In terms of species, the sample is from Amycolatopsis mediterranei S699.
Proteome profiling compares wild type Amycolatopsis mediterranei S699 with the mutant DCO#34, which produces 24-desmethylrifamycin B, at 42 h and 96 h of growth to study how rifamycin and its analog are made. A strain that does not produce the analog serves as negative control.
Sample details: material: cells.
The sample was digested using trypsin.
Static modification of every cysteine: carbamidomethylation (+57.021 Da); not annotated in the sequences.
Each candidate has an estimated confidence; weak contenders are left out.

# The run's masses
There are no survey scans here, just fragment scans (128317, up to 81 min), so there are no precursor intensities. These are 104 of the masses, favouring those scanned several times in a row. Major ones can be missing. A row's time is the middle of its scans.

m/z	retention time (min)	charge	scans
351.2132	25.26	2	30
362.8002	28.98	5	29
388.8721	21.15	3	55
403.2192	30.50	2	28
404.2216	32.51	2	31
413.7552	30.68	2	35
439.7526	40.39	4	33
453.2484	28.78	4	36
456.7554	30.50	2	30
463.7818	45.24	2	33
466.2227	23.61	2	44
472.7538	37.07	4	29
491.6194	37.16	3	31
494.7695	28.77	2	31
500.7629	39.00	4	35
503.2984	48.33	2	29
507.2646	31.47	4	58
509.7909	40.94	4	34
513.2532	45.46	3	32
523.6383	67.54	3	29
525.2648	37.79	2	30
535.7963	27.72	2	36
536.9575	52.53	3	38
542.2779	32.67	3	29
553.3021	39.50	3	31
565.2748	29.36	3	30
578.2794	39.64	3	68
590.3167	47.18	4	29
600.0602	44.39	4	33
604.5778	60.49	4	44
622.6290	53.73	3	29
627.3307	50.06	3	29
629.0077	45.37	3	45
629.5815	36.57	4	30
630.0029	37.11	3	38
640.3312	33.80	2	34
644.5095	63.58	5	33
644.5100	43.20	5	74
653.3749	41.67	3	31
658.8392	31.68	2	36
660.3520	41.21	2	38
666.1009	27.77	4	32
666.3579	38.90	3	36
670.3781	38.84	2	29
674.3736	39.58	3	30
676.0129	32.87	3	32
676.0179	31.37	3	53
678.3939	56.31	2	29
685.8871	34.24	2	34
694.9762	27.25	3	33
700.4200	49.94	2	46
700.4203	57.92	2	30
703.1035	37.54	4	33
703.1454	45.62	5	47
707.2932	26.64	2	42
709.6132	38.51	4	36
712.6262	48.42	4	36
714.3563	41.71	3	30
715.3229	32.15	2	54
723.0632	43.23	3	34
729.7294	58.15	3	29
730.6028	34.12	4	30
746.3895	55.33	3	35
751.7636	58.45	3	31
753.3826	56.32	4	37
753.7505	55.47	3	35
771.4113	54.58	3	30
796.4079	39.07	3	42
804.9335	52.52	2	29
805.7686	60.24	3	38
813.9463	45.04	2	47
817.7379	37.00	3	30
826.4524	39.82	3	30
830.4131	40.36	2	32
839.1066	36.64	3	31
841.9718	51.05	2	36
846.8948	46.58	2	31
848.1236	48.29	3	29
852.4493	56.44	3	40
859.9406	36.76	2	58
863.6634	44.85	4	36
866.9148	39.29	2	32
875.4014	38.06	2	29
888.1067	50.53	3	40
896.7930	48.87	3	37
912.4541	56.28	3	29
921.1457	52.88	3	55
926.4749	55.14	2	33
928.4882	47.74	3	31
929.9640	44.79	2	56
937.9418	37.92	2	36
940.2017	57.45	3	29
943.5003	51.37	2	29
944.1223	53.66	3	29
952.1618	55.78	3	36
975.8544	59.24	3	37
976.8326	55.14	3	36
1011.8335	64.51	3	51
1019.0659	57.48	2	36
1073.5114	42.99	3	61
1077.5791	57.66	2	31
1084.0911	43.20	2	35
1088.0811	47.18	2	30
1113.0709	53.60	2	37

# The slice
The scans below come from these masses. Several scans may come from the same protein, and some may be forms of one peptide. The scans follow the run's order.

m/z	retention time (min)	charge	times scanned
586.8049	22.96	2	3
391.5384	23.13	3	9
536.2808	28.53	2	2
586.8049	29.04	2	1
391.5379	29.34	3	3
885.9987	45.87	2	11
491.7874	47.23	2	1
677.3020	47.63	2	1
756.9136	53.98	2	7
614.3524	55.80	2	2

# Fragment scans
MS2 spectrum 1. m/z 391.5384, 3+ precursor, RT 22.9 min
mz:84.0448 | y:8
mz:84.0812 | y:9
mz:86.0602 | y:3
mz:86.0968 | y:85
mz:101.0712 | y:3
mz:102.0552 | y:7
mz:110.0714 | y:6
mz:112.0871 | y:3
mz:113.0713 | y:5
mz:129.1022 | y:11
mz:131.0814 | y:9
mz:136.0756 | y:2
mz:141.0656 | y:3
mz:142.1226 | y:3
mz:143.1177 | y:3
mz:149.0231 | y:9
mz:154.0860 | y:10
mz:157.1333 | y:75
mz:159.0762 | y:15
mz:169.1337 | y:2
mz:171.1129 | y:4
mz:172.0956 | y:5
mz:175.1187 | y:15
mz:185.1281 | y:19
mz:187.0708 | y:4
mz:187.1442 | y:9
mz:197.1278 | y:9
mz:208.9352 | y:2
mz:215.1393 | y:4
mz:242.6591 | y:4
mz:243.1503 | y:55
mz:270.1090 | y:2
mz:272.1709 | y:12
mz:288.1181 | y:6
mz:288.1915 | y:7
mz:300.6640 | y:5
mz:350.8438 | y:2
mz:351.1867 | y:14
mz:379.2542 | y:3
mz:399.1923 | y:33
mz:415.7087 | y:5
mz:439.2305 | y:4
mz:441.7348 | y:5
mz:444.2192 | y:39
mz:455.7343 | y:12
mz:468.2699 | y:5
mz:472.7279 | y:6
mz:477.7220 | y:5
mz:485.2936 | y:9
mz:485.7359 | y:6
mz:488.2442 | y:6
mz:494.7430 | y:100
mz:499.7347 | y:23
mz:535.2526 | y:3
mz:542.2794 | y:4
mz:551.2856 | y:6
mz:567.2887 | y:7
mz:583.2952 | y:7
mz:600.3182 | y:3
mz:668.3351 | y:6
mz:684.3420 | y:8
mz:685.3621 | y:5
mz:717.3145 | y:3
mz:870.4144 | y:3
Proposed sequence: ALTGETDGRPR
Confidence in the match: secure
Competing matches: none
Protein: Transketolase (RAM_03325, A0A9R0NRC3)
Assigned peaks:
494.7430: y9^2+
86.0968: imm(L/I)
157.1333: a2
243.1503: y4^2+
444.2192: y8^2+
185.1281: b2
159.0762: int(TG)
175.1187: y1
351.1867: y6^2+
272.1709: y2
131.0814: int(TG-CO)
197.1278: int(LT-H2O)
485.2936: y4
187.1442: int(LT-CO)
684.3420: y6-NH3
84.0448: imm(E-H2O)
102.0552: imm(E)
583.2952: y5-NH3
288.1181: int(TGE)
485.7359: y9-H2O^2+
551.2856: y10^2+
415.7087: y7^2+
468.2699: y4-NH3
300.6640: y5^2+
215.1393: int(LT)
187.0708: int(GE)
542.2794: y10-H2O^2+
141.0656: int(TG-H2O)
112.0871: imm(R-NH3)
600.3182: y5
270.1090: int(TGE-H2O)

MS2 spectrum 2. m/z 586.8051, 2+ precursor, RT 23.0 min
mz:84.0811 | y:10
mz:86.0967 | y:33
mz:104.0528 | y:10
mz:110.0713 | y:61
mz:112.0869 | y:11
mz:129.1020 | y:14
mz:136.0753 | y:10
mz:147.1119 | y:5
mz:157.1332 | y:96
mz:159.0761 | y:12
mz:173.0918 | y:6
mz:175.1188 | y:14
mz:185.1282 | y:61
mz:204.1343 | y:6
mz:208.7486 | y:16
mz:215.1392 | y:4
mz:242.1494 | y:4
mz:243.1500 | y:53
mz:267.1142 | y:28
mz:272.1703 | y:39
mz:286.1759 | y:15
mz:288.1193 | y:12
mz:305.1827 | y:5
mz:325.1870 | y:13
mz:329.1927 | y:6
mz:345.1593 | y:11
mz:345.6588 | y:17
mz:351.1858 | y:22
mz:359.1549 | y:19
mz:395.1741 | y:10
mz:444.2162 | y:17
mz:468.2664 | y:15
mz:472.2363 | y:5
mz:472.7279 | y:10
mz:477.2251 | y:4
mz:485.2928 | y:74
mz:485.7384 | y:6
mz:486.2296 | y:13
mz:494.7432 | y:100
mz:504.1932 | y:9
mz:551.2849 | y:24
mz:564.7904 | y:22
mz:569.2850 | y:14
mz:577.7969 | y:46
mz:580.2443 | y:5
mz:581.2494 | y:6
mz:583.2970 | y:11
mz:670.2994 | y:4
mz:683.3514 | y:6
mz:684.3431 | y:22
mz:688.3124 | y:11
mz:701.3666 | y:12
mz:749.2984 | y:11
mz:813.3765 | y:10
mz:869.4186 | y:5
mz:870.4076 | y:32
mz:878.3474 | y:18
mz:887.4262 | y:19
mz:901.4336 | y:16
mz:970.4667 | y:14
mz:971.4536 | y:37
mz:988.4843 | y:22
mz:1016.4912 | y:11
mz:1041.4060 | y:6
The same neutral mass as scan 1, at another charge and at about the same time. The peaks in common include scan 1's b2, y1, y2, y4, y6^2+, y8^2+, y9^2+ and y10^2+.
Proposed sequence: ALTGETDGRPR
Confidence in the match: secure
Competing matches: none
Protein: Transketolase (RAM_03325, A0A9R0NRC3)
Assigned peaks:
494.7432: y9^2+
157.1332: a2
485.2928: y4
185.1282: b2
577.7969: p-H2O^2+
272.1703: y2
971.4536: y9-NH3
86.0967: imm(L/I)
870.4076: y8-NH3
551.2849: y10^2+
988.4843: y9
351.1858: y6^2+
684.3431: y6-NH3
887.4262: y8
444.2162: y8^2+
901.4336: b9
286.1759: b3
468.2664: y4-NH3
175.1188: y1
970.4667: y9-H2O
325.1870: b4-H2O
486.2296: y9-NH3^2+
701.3666: y6
288.1193: int(TGE)
159.0761: int(TG)
688.3124: b7
583.2970: y5-NH3
112.0869: imm(R-NH3)
813.3765: y7-NH3
485.7384: y9-H2O^2+
683.3514: y6-H2O
472.2363: b5
869.4186: y8-H2O
215.1392: int(LT)
670.2994: b7-H2O

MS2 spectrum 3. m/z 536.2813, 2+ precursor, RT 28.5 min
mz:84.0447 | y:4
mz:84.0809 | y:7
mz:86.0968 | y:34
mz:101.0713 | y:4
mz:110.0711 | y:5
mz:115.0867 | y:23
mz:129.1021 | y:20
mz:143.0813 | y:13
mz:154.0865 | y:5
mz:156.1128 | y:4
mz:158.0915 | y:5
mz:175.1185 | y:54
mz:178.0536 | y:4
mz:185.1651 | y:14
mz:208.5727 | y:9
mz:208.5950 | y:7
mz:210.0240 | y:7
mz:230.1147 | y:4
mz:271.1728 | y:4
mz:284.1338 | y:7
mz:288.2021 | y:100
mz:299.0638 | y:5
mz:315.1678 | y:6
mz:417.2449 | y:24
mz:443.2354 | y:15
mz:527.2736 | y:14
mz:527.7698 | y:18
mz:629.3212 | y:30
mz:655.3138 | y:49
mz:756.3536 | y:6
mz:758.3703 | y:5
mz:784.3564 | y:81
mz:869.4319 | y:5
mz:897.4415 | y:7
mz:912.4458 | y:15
Proposed sequence: AASGRPDEIR
Confidence in the match: secure
Competing matches: none
Protein: Methyltransferase MycE N-terminal domain-containing protein (RAM_27570, A0A9R0UAQ8)
Assigned peaks:
288.2021: y2
784.3564: b8
175.1185: y1
655.3138: b7
86.0968: imm(L/I)
629.3212: y5
417.2449: y3
115.0867: a2
527.7698: p-NH3^2+
912.4458: y8-NH3
443.2354: b5
527.2736: p-H2O^2+
143.0813: b2
897.4415: b9
315.1678: y5^2+
158.0915: y1-NH3
271.1728: y2-NH3
230.1147: b3
84.0447: imm(E-H2O)

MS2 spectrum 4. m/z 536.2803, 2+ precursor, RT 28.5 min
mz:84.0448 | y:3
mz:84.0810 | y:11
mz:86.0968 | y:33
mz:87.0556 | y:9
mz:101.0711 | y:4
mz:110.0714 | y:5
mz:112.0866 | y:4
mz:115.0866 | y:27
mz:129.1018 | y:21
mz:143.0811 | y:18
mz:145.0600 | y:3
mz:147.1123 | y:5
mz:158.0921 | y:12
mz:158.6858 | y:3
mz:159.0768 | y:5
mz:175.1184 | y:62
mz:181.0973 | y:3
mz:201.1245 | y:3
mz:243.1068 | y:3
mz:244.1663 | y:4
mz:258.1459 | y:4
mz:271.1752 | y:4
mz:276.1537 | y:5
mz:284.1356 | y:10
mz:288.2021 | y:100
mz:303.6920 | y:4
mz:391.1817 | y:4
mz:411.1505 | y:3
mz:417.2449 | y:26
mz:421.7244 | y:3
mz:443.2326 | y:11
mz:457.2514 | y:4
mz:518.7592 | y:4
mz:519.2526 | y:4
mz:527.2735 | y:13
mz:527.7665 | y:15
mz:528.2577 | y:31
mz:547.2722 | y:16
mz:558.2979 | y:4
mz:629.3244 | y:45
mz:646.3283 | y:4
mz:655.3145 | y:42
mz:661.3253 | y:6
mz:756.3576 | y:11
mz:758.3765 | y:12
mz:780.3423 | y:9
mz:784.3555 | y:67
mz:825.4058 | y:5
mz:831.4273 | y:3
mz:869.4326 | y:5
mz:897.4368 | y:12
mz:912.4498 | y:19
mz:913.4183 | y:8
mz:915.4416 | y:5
Same precursor as scan 3 and at about the same time. The peaks in common include that scan's b5, b7, b8, b9, y1, y2, y3 and y5.
Proposed sequence: AASGRPDEIR
Confidence in the match: secure
Competing matches: none
Protein: Methyltransferase MycE N-terminal domain-containing protein (RAM_27570, A0A9R0UAQ8)
Assigned peaks:
288.2021: y2
784.3555: b8
175.1184: y1
629.3244: y5
655.3145: b7
86.0968: imm(L/I)
115.0866: a2
417.2449: y3
912.4498: y8-NH3
143.0811: b2
527.7665: p-NH3^2+
527.2735: p-H2O^2+
897.4368: b9
158.0921: y1-NH3
756.3576: a8
443.2326: b5
159.0768: int(AS)
112.0866: imm(R-NH3)
271.1752: y2-NH3
421.7244: y7^2+
145.0600: int(SG)
84.0448: imm(E-H2O)

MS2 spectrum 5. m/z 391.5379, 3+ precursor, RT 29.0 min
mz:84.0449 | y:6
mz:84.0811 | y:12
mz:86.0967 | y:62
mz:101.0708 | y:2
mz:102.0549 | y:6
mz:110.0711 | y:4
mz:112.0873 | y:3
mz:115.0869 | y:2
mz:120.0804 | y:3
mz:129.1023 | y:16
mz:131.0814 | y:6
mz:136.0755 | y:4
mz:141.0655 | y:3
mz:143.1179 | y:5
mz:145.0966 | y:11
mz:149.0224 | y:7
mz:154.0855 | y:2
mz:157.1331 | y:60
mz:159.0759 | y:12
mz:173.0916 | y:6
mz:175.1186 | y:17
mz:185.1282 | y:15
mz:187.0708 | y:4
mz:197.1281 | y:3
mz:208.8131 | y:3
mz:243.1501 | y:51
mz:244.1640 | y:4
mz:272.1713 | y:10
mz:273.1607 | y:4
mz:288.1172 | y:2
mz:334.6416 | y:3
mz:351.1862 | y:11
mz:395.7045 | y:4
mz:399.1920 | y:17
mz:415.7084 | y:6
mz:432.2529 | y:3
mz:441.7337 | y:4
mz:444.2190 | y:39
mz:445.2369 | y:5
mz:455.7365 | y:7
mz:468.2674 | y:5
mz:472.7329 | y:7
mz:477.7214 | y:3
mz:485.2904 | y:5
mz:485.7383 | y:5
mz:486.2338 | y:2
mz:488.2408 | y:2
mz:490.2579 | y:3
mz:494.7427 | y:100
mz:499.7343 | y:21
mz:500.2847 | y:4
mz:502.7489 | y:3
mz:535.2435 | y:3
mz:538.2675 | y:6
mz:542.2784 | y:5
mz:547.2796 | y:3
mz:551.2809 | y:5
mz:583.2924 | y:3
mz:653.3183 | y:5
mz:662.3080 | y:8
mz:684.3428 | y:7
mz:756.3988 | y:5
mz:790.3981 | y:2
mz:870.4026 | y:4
The same precursor as scan 1, but 6 min later. The peaks in common include scan 1's y2, y4, y4^2+, y6^2+, y7^2+, y8^2+, y9^2+ and y10^2+.
Proposed sequence: ALTGETDGRPR
Confidence in the match: secure
Competing matches: none
Protein: Transketolase (RAM_03325, A0A9R0NRC3)
Assigned peaks:
494.7427: y9^2+
86.0967: imm(L/I)
157.1331: a2
243.1501: y4^2+
444.2190: y8^2+
175.1186: y1
185.1282: b2
159.0759: int(TG)
351.1862: y6^2+
272.1713: y2
684.3428: y6-NH3
415.7084: y7^2+
102.0549: imm(E)
84.0449: imm(E-H2O)
131.0814: int(TG-CO)
468.2674: y4-NH3
485.2904: y4
485.7383: y9-H2O^2+
542.2784: y10-H2O^2+
551.2809: y10^2+
870.4026: y8-NH3
187.0708: int(GE)
141.0655: int(TG-H2O)
583.2924: y5-NH3
112.0873: imm(R-NH3)
288.1172: int(TGE)
486.2338: y9-NH3^2+
Another precursor seems to contribute: VADVKDDGVTR (3+, m/z 392.21): y4 432.2529, y5 547.2796, y6 662.3080, y7 790.3981

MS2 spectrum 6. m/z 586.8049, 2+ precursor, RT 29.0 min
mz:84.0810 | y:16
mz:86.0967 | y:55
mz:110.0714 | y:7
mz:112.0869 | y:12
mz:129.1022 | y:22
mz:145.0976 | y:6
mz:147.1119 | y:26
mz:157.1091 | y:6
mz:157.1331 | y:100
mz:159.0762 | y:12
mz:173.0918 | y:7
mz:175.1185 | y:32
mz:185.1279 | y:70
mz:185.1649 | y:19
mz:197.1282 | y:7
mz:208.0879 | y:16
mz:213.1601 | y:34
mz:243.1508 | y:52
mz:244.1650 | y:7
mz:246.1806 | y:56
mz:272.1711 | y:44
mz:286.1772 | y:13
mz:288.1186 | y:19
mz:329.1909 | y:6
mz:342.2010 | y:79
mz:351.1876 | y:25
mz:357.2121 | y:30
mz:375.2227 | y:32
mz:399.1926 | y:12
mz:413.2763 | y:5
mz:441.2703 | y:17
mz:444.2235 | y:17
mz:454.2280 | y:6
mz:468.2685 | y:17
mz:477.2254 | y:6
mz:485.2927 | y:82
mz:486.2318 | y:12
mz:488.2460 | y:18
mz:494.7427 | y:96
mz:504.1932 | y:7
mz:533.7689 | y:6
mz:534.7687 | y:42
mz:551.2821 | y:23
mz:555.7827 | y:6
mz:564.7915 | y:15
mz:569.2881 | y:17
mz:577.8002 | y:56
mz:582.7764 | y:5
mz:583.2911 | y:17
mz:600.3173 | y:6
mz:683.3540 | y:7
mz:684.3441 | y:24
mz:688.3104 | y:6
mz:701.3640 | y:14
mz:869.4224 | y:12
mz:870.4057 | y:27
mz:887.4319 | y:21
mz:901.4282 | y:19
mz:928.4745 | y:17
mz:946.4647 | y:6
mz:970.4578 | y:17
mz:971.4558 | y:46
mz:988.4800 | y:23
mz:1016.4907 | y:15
Same precursor as scan 2, but 6 min later. The peaks in common include scan 2's y4, y6, y6^2+, y8, y8^2+, y9, y9^2+ and y10^2+.
Proposed sequence: ALTGETDGRPR
Confidence in the match: secure
Competing matches: none
Protein: Transketolase (RAM_03325, A0A9R0NRC3)
Assigned peaks:
157.1331: a2
494.7427: y9^2+
485.2927: y4
185.1279: b2
577.8002: p-H2O^2+
86.0967: imm(L/I)
971.4558: y9-NH3
272.1711: y2
175.1185: y1
870.4057: y8-NH3
351.1876: y6^2+
684.3441: y6-NH3
551.2821: y10^2+
988.4800: y9
887.4319: y8
288.1186: int(TGE)
901.4282: b9
444.2235: y8^2+
468.2685: y4-NH3
970.4578: y9-H2O
583.2911: y5-NH3
701.3640: y6
286.1772: b3
112.0869: imm(R-NH3)
159.0762: int(TG)
486.2318: y9-NH3^2+
869.4224: y8-H2O
683.3540: y6-H2O
600.3173: y5
688.3104: b7
454.2280: b5-H2O
157.1091: y1-H2O

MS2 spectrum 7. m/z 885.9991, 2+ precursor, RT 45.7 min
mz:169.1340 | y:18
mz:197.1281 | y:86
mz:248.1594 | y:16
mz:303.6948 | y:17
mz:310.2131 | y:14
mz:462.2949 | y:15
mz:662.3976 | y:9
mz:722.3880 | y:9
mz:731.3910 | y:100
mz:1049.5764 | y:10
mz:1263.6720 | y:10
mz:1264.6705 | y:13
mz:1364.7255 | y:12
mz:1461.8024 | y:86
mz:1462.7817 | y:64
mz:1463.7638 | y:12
Proposed sequence: none found

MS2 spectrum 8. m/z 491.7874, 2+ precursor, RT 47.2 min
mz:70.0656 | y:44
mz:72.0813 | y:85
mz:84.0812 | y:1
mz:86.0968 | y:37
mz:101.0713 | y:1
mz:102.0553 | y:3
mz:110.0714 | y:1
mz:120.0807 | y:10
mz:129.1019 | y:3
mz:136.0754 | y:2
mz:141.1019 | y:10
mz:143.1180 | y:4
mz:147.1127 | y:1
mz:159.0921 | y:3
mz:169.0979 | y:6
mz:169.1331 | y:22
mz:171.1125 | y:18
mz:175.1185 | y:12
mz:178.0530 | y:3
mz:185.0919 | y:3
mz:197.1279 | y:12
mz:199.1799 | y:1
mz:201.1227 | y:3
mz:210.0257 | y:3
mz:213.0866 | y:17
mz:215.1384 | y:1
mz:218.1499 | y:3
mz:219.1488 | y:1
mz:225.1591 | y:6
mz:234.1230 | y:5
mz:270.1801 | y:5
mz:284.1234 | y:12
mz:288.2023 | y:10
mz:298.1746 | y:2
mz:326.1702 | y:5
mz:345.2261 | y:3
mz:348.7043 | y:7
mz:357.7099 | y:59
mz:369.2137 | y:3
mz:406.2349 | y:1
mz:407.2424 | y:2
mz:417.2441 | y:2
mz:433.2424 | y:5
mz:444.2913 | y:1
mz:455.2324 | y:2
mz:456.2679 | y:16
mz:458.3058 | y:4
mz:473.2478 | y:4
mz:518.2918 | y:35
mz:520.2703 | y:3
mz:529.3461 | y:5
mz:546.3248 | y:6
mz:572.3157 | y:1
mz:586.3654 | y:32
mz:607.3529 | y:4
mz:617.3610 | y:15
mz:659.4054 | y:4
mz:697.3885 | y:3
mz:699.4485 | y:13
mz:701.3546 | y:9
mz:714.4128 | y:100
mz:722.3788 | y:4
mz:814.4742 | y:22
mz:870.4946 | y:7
Proposed sequence: APDLGALAVR
Confidence in the match: secure
Competing matches: none
Protein: Methyltransferase MycE N-terminal domain-containing protein (RAM_27570, A0A9R0UAQ8)
Assigned peaks:
72.0813: imm(V)
70.0656: imm(P)
86.0968: imm(L/I)
586.3654: y6
814.4742: y8
171.1125: int(LG)
213.0866: int(PD)
456.2679: y9^2+
699.4485: y7
284.1234: b3
175.1185: y1
141.1019: a2
169.0979: b2
529.3461: y5
326.1702: int(PDL)
458.3058: y4
143.1180: int(LG-CO)
185.0919: int(PD-CO)
345.2261: y3
Another precursor seems to contribute: RSQTVEIIISQAK (3+, m/z 491.62): y1 147.1127, y2 218.1499, y4 433.2424, b4 473.2478, y5 546.3248, b5 572.3157, y6 659.4054, b6 701.3546

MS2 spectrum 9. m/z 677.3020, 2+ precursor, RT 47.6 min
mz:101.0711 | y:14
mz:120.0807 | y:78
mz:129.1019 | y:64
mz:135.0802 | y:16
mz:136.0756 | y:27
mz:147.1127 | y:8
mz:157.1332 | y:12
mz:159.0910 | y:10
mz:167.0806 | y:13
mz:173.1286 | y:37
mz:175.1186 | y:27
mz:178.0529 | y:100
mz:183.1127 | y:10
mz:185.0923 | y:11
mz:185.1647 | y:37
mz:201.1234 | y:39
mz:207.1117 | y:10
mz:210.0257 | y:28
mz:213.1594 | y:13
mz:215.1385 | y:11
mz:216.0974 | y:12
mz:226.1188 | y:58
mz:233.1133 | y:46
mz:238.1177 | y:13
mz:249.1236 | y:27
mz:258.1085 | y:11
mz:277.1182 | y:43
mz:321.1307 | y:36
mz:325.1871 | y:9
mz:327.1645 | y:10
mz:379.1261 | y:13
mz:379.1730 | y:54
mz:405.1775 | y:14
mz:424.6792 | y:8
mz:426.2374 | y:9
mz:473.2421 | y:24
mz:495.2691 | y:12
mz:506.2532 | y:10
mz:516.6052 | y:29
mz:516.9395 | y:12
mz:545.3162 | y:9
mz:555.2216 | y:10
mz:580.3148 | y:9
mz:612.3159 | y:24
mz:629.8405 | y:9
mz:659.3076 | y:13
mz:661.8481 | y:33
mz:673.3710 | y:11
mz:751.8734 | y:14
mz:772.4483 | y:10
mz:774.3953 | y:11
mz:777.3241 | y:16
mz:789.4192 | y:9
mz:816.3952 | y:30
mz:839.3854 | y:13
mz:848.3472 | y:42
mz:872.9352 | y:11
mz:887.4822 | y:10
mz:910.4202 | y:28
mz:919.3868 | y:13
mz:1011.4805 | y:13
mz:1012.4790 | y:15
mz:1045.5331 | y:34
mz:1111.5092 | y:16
Proposed sequence: FEQEGWAATTVD
Confidence in the match: secure
Competing matches: none
Protein: Transketolase (RAM_03325, A0A9R0NRC3)
Assigned peaks:
120.0807: imm(F)
233.1133: y2
277.1182: b2
848.3472: b7
249.1236: a2
777.3241: b6
405.1775: b3
101.0711: imm(Q)
919.3868: b8
506.2532: y5
159.0910: imm(W)

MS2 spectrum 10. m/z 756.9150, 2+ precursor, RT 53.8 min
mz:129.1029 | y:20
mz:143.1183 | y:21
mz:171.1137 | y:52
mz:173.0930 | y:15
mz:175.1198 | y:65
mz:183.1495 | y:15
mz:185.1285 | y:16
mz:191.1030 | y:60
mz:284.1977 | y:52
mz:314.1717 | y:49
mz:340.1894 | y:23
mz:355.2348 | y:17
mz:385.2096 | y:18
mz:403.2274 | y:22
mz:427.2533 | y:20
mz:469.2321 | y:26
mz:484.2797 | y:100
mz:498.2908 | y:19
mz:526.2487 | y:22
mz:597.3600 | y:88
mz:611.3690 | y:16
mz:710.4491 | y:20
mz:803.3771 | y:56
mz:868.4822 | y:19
Proposed sequence: AVIAEILPIEEGSTA
Confidence in the match: secure
Competing matches: none
Protein: Transketolase (RAM_03325, A0A9R0NRC3)
Assigned peaks:
484.2797: b5
597.3600: b6
191.1030: y2
803.3771: y8
284.1977: b3
171.1137: b2
314.1717: int(IAE)
469.2321: int(PIEE)
340.1894: int(PIE)
526.2487: int(PIEEG)
143.1183: a2
427.2533: int(IAEI)
710.4491: b7
355.2348: b4
185.1285: int(IA)
173.0930: y2-H2O

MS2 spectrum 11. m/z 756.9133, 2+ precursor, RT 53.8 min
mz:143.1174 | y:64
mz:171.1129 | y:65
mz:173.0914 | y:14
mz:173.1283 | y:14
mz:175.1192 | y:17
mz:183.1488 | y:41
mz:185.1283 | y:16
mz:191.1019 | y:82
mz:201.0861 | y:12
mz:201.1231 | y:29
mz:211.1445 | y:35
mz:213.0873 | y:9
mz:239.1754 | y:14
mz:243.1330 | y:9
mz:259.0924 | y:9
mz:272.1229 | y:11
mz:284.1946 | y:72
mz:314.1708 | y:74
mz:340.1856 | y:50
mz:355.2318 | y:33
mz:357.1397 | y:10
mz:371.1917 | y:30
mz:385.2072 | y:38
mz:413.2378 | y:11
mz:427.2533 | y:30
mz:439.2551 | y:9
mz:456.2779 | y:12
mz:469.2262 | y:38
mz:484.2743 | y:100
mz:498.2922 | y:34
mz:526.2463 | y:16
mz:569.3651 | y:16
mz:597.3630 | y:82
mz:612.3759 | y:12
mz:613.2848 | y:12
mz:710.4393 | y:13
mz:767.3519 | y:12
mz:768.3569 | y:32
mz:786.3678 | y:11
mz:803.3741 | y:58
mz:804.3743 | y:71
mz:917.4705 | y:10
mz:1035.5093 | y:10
The same precursor as scan 10 and at about the same time. The peaks in common include scan 10's b2, b3, b4, b5, b6, b7, y2 and y8.
Proposed sequence: AVIAEILPIEEGSTA
Confidence in the match: secure
Competing matches: none
Protein: Transketolase (RAM_03325, A0A9R0NRC3)
Assigned peaks:
484.2743: b5
191.1019: y2
597.3630: b6
314.1708: int(IAE)
284.1946: b3
171.1129: b2
143.1174: a2
803.3741: y8
340.1856: int(PIE)
183.1488: int(LP-CO)
469.2262: int(PIEE)
211.1445: int(LP)
355.2318: b4
427.2533: int(IAEI)
185.1283: int(IA)
569.3651: a6
526.2463: int(PIEEG)
173.0914: y2-H2O
710.4393: b7
201.0861: int(AE)
456.2779: a5
413.2378: int(VIAE)
243.1330: int(EI)
259.0924: int(EE)

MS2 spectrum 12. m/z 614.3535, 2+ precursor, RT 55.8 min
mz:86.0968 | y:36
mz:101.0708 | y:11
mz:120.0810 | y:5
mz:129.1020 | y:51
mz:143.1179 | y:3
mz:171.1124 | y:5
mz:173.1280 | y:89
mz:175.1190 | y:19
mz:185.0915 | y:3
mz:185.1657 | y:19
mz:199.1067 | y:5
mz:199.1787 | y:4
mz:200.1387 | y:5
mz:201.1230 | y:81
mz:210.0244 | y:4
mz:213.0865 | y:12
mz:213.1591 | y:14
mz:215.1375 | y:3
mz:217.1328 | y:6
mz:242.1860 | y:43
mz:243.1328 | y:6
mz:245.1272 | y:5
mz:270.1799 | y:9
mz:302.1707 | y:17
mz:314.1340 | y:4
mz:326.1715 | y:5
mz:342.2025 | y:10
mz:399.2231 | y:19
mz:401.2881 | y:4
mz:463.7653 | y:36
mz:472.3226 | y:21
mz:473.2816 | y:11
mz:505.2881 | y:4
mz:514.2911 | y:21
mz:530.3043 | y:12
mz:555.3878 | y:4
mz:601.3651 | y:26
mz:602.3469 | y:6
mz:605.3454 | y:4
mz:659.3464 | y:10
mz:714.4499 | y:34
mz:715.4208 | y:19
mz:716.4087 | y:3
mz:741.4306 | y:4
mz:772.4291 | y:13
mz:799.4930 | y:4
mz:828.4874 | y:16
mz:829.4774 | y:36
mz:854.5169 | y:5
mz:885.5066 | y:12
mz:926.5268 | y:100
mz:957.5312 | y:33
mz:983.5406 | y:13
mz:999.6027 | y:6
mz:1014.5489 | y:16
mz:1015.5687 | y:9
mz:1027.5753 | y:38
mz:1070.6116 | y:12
Proposed sequence: TVTPDIEALIR
Confidence in the match: secure
Competing matches: none
Protein: Methyltransferase MycE N-terminal domain-containing protein (RAM_27570, A0A9R0UAQ8)
Assigned peaks:
926.5268: y8
173.1280: a2
201.1230: b2
1027.5753: y9
463.7653: y8^2+
829.4774: y7
86.0968: imm(L/I)
714.4499: y6
601.3651: y5
514.2911: y9^2+
472.3226: y4
175.1190: y1
399.2231: b4
302.1707: b3
213.0865: int(PD)
243.1328: int(IE)
326.1715: int(PDI)
171.1124: int(TP-CO)
199.1067: int(TP)
605.3454: p-H2O^2+
505.2881: y9-H2O^2+
401.2881: y3
314.1340: int(TPD)
185.0915: int(PD-CO)
215.1375: int(IE-CO)

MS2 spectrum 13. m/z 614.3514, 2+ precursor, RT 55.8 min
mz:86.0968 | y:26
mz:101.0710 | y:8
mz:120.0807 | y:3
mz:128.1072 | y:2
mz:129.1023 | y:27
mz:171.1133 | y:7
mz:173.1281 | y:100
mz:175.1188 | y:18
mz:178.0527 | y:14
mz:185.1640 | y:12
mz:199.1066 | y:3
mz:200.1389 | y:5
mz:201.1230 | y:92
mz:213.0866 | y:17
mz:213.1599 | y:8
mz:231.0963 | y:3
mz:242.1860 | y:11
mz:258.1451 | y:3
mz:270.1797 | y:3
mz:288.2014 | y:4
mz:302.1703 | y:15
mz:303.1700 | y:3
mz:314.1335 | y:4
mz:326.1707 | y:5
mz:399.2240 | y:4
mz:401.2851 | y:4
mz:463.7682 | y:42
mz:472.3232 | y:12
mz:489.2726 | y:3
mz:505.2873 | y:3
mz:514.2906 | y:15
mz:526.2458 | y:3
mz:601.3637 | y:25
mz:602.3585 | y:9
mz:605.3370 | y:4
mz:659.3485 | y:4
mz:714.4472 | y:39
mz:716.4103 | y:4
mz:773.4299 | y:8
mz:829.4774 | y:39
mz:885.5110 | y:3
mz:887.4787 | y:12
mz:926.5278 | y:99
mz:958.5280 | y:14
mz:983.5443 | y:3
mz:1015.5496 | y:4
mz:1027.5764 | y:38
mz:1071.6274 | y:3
The same precursor as scan 12 and at about the same time. Shared peaks include that scan's y4, y5, y6, y7, y8, y8^2+, y9 and y9^2+.
Proposed sequence: TVTPDIEALIR
Confidence in the match: secure
Competing matches: none
Protein: Methyltransferase MycE N-terminal domain-containing protein (RAM_27570, A0A9R0UAQ8)
Assigned peaks:
173.1281: a2
926.5278: y8
201.1230: b2
463.7682: y8^2+
829.4774: y7
714.4472: y6
1027.5764: y9
86.0968: imm(L/I)
601.3637: y5
175.1188: y1
213.0866: int(PD)
514.2906: y9^2+
302.1703: b3
472.3232: y4
171.1133: int(TP-CO)
326.1707: int(PDI)
399.2240: b4
288.2014: y2
314.1335: int(TPD)
401.2851: y3
199.1066: int(TP)
526.2458: int(PDIEA)
505.2873: y9-H2O^2+

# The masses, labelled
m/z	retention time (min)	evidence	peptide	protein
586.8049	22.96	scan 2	ALTGETDGRPR	Transketolase (A0A9R0NRC3)
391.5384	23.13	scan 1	ALTGETDGRPR	Transketolase (A0A9R0NRC3)
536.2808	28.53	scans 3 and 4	AASGRPDEIR	Methyltransferase MycE N-terminal domain-containing protein (A0A9R0UAQ8)
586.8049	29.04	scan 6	ALTGETDGRPR	Transketolase (A0A9R0NRC3)
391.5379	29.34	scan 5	ALTGETDGRPR	Transketolase (A0A9R0NRC3)
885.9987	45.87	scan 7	unassigned	-
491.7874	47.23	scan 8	APDLGALAVR	Methyltransferase MycE N-terminal domain-containing protein (A0A9R0UAQ8)
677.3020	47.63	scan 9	FEQEGWAATTVD	Transketolase (A0A9R0NRC3)
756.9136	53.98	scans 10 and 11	AVIAEILPIEEGSTA	Transketolase (A0A9R0NRC3)
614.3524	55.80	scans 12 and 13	TVTPDIEALIR	Methyltransferase MycE N-terminal domain-containing protein (A0A9R0UAQ8)

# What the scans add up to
- Scans 1, 2, 5, 6, 9, 10 and 11: 3 peptides of Transketolase (RAM_03325, A0A9R0NRC3). These scans cover residues 184-195 and 205-230 of its 230 residues.
- Scans 3, 4, 8, 12 and 13: 3 peptides of Methyltransferase MycE N-terminal domain-containing protein (RAM_27570, A0A9R0UAQ8). These scans cover residues 6-26 and 156-165 of its 382 residues.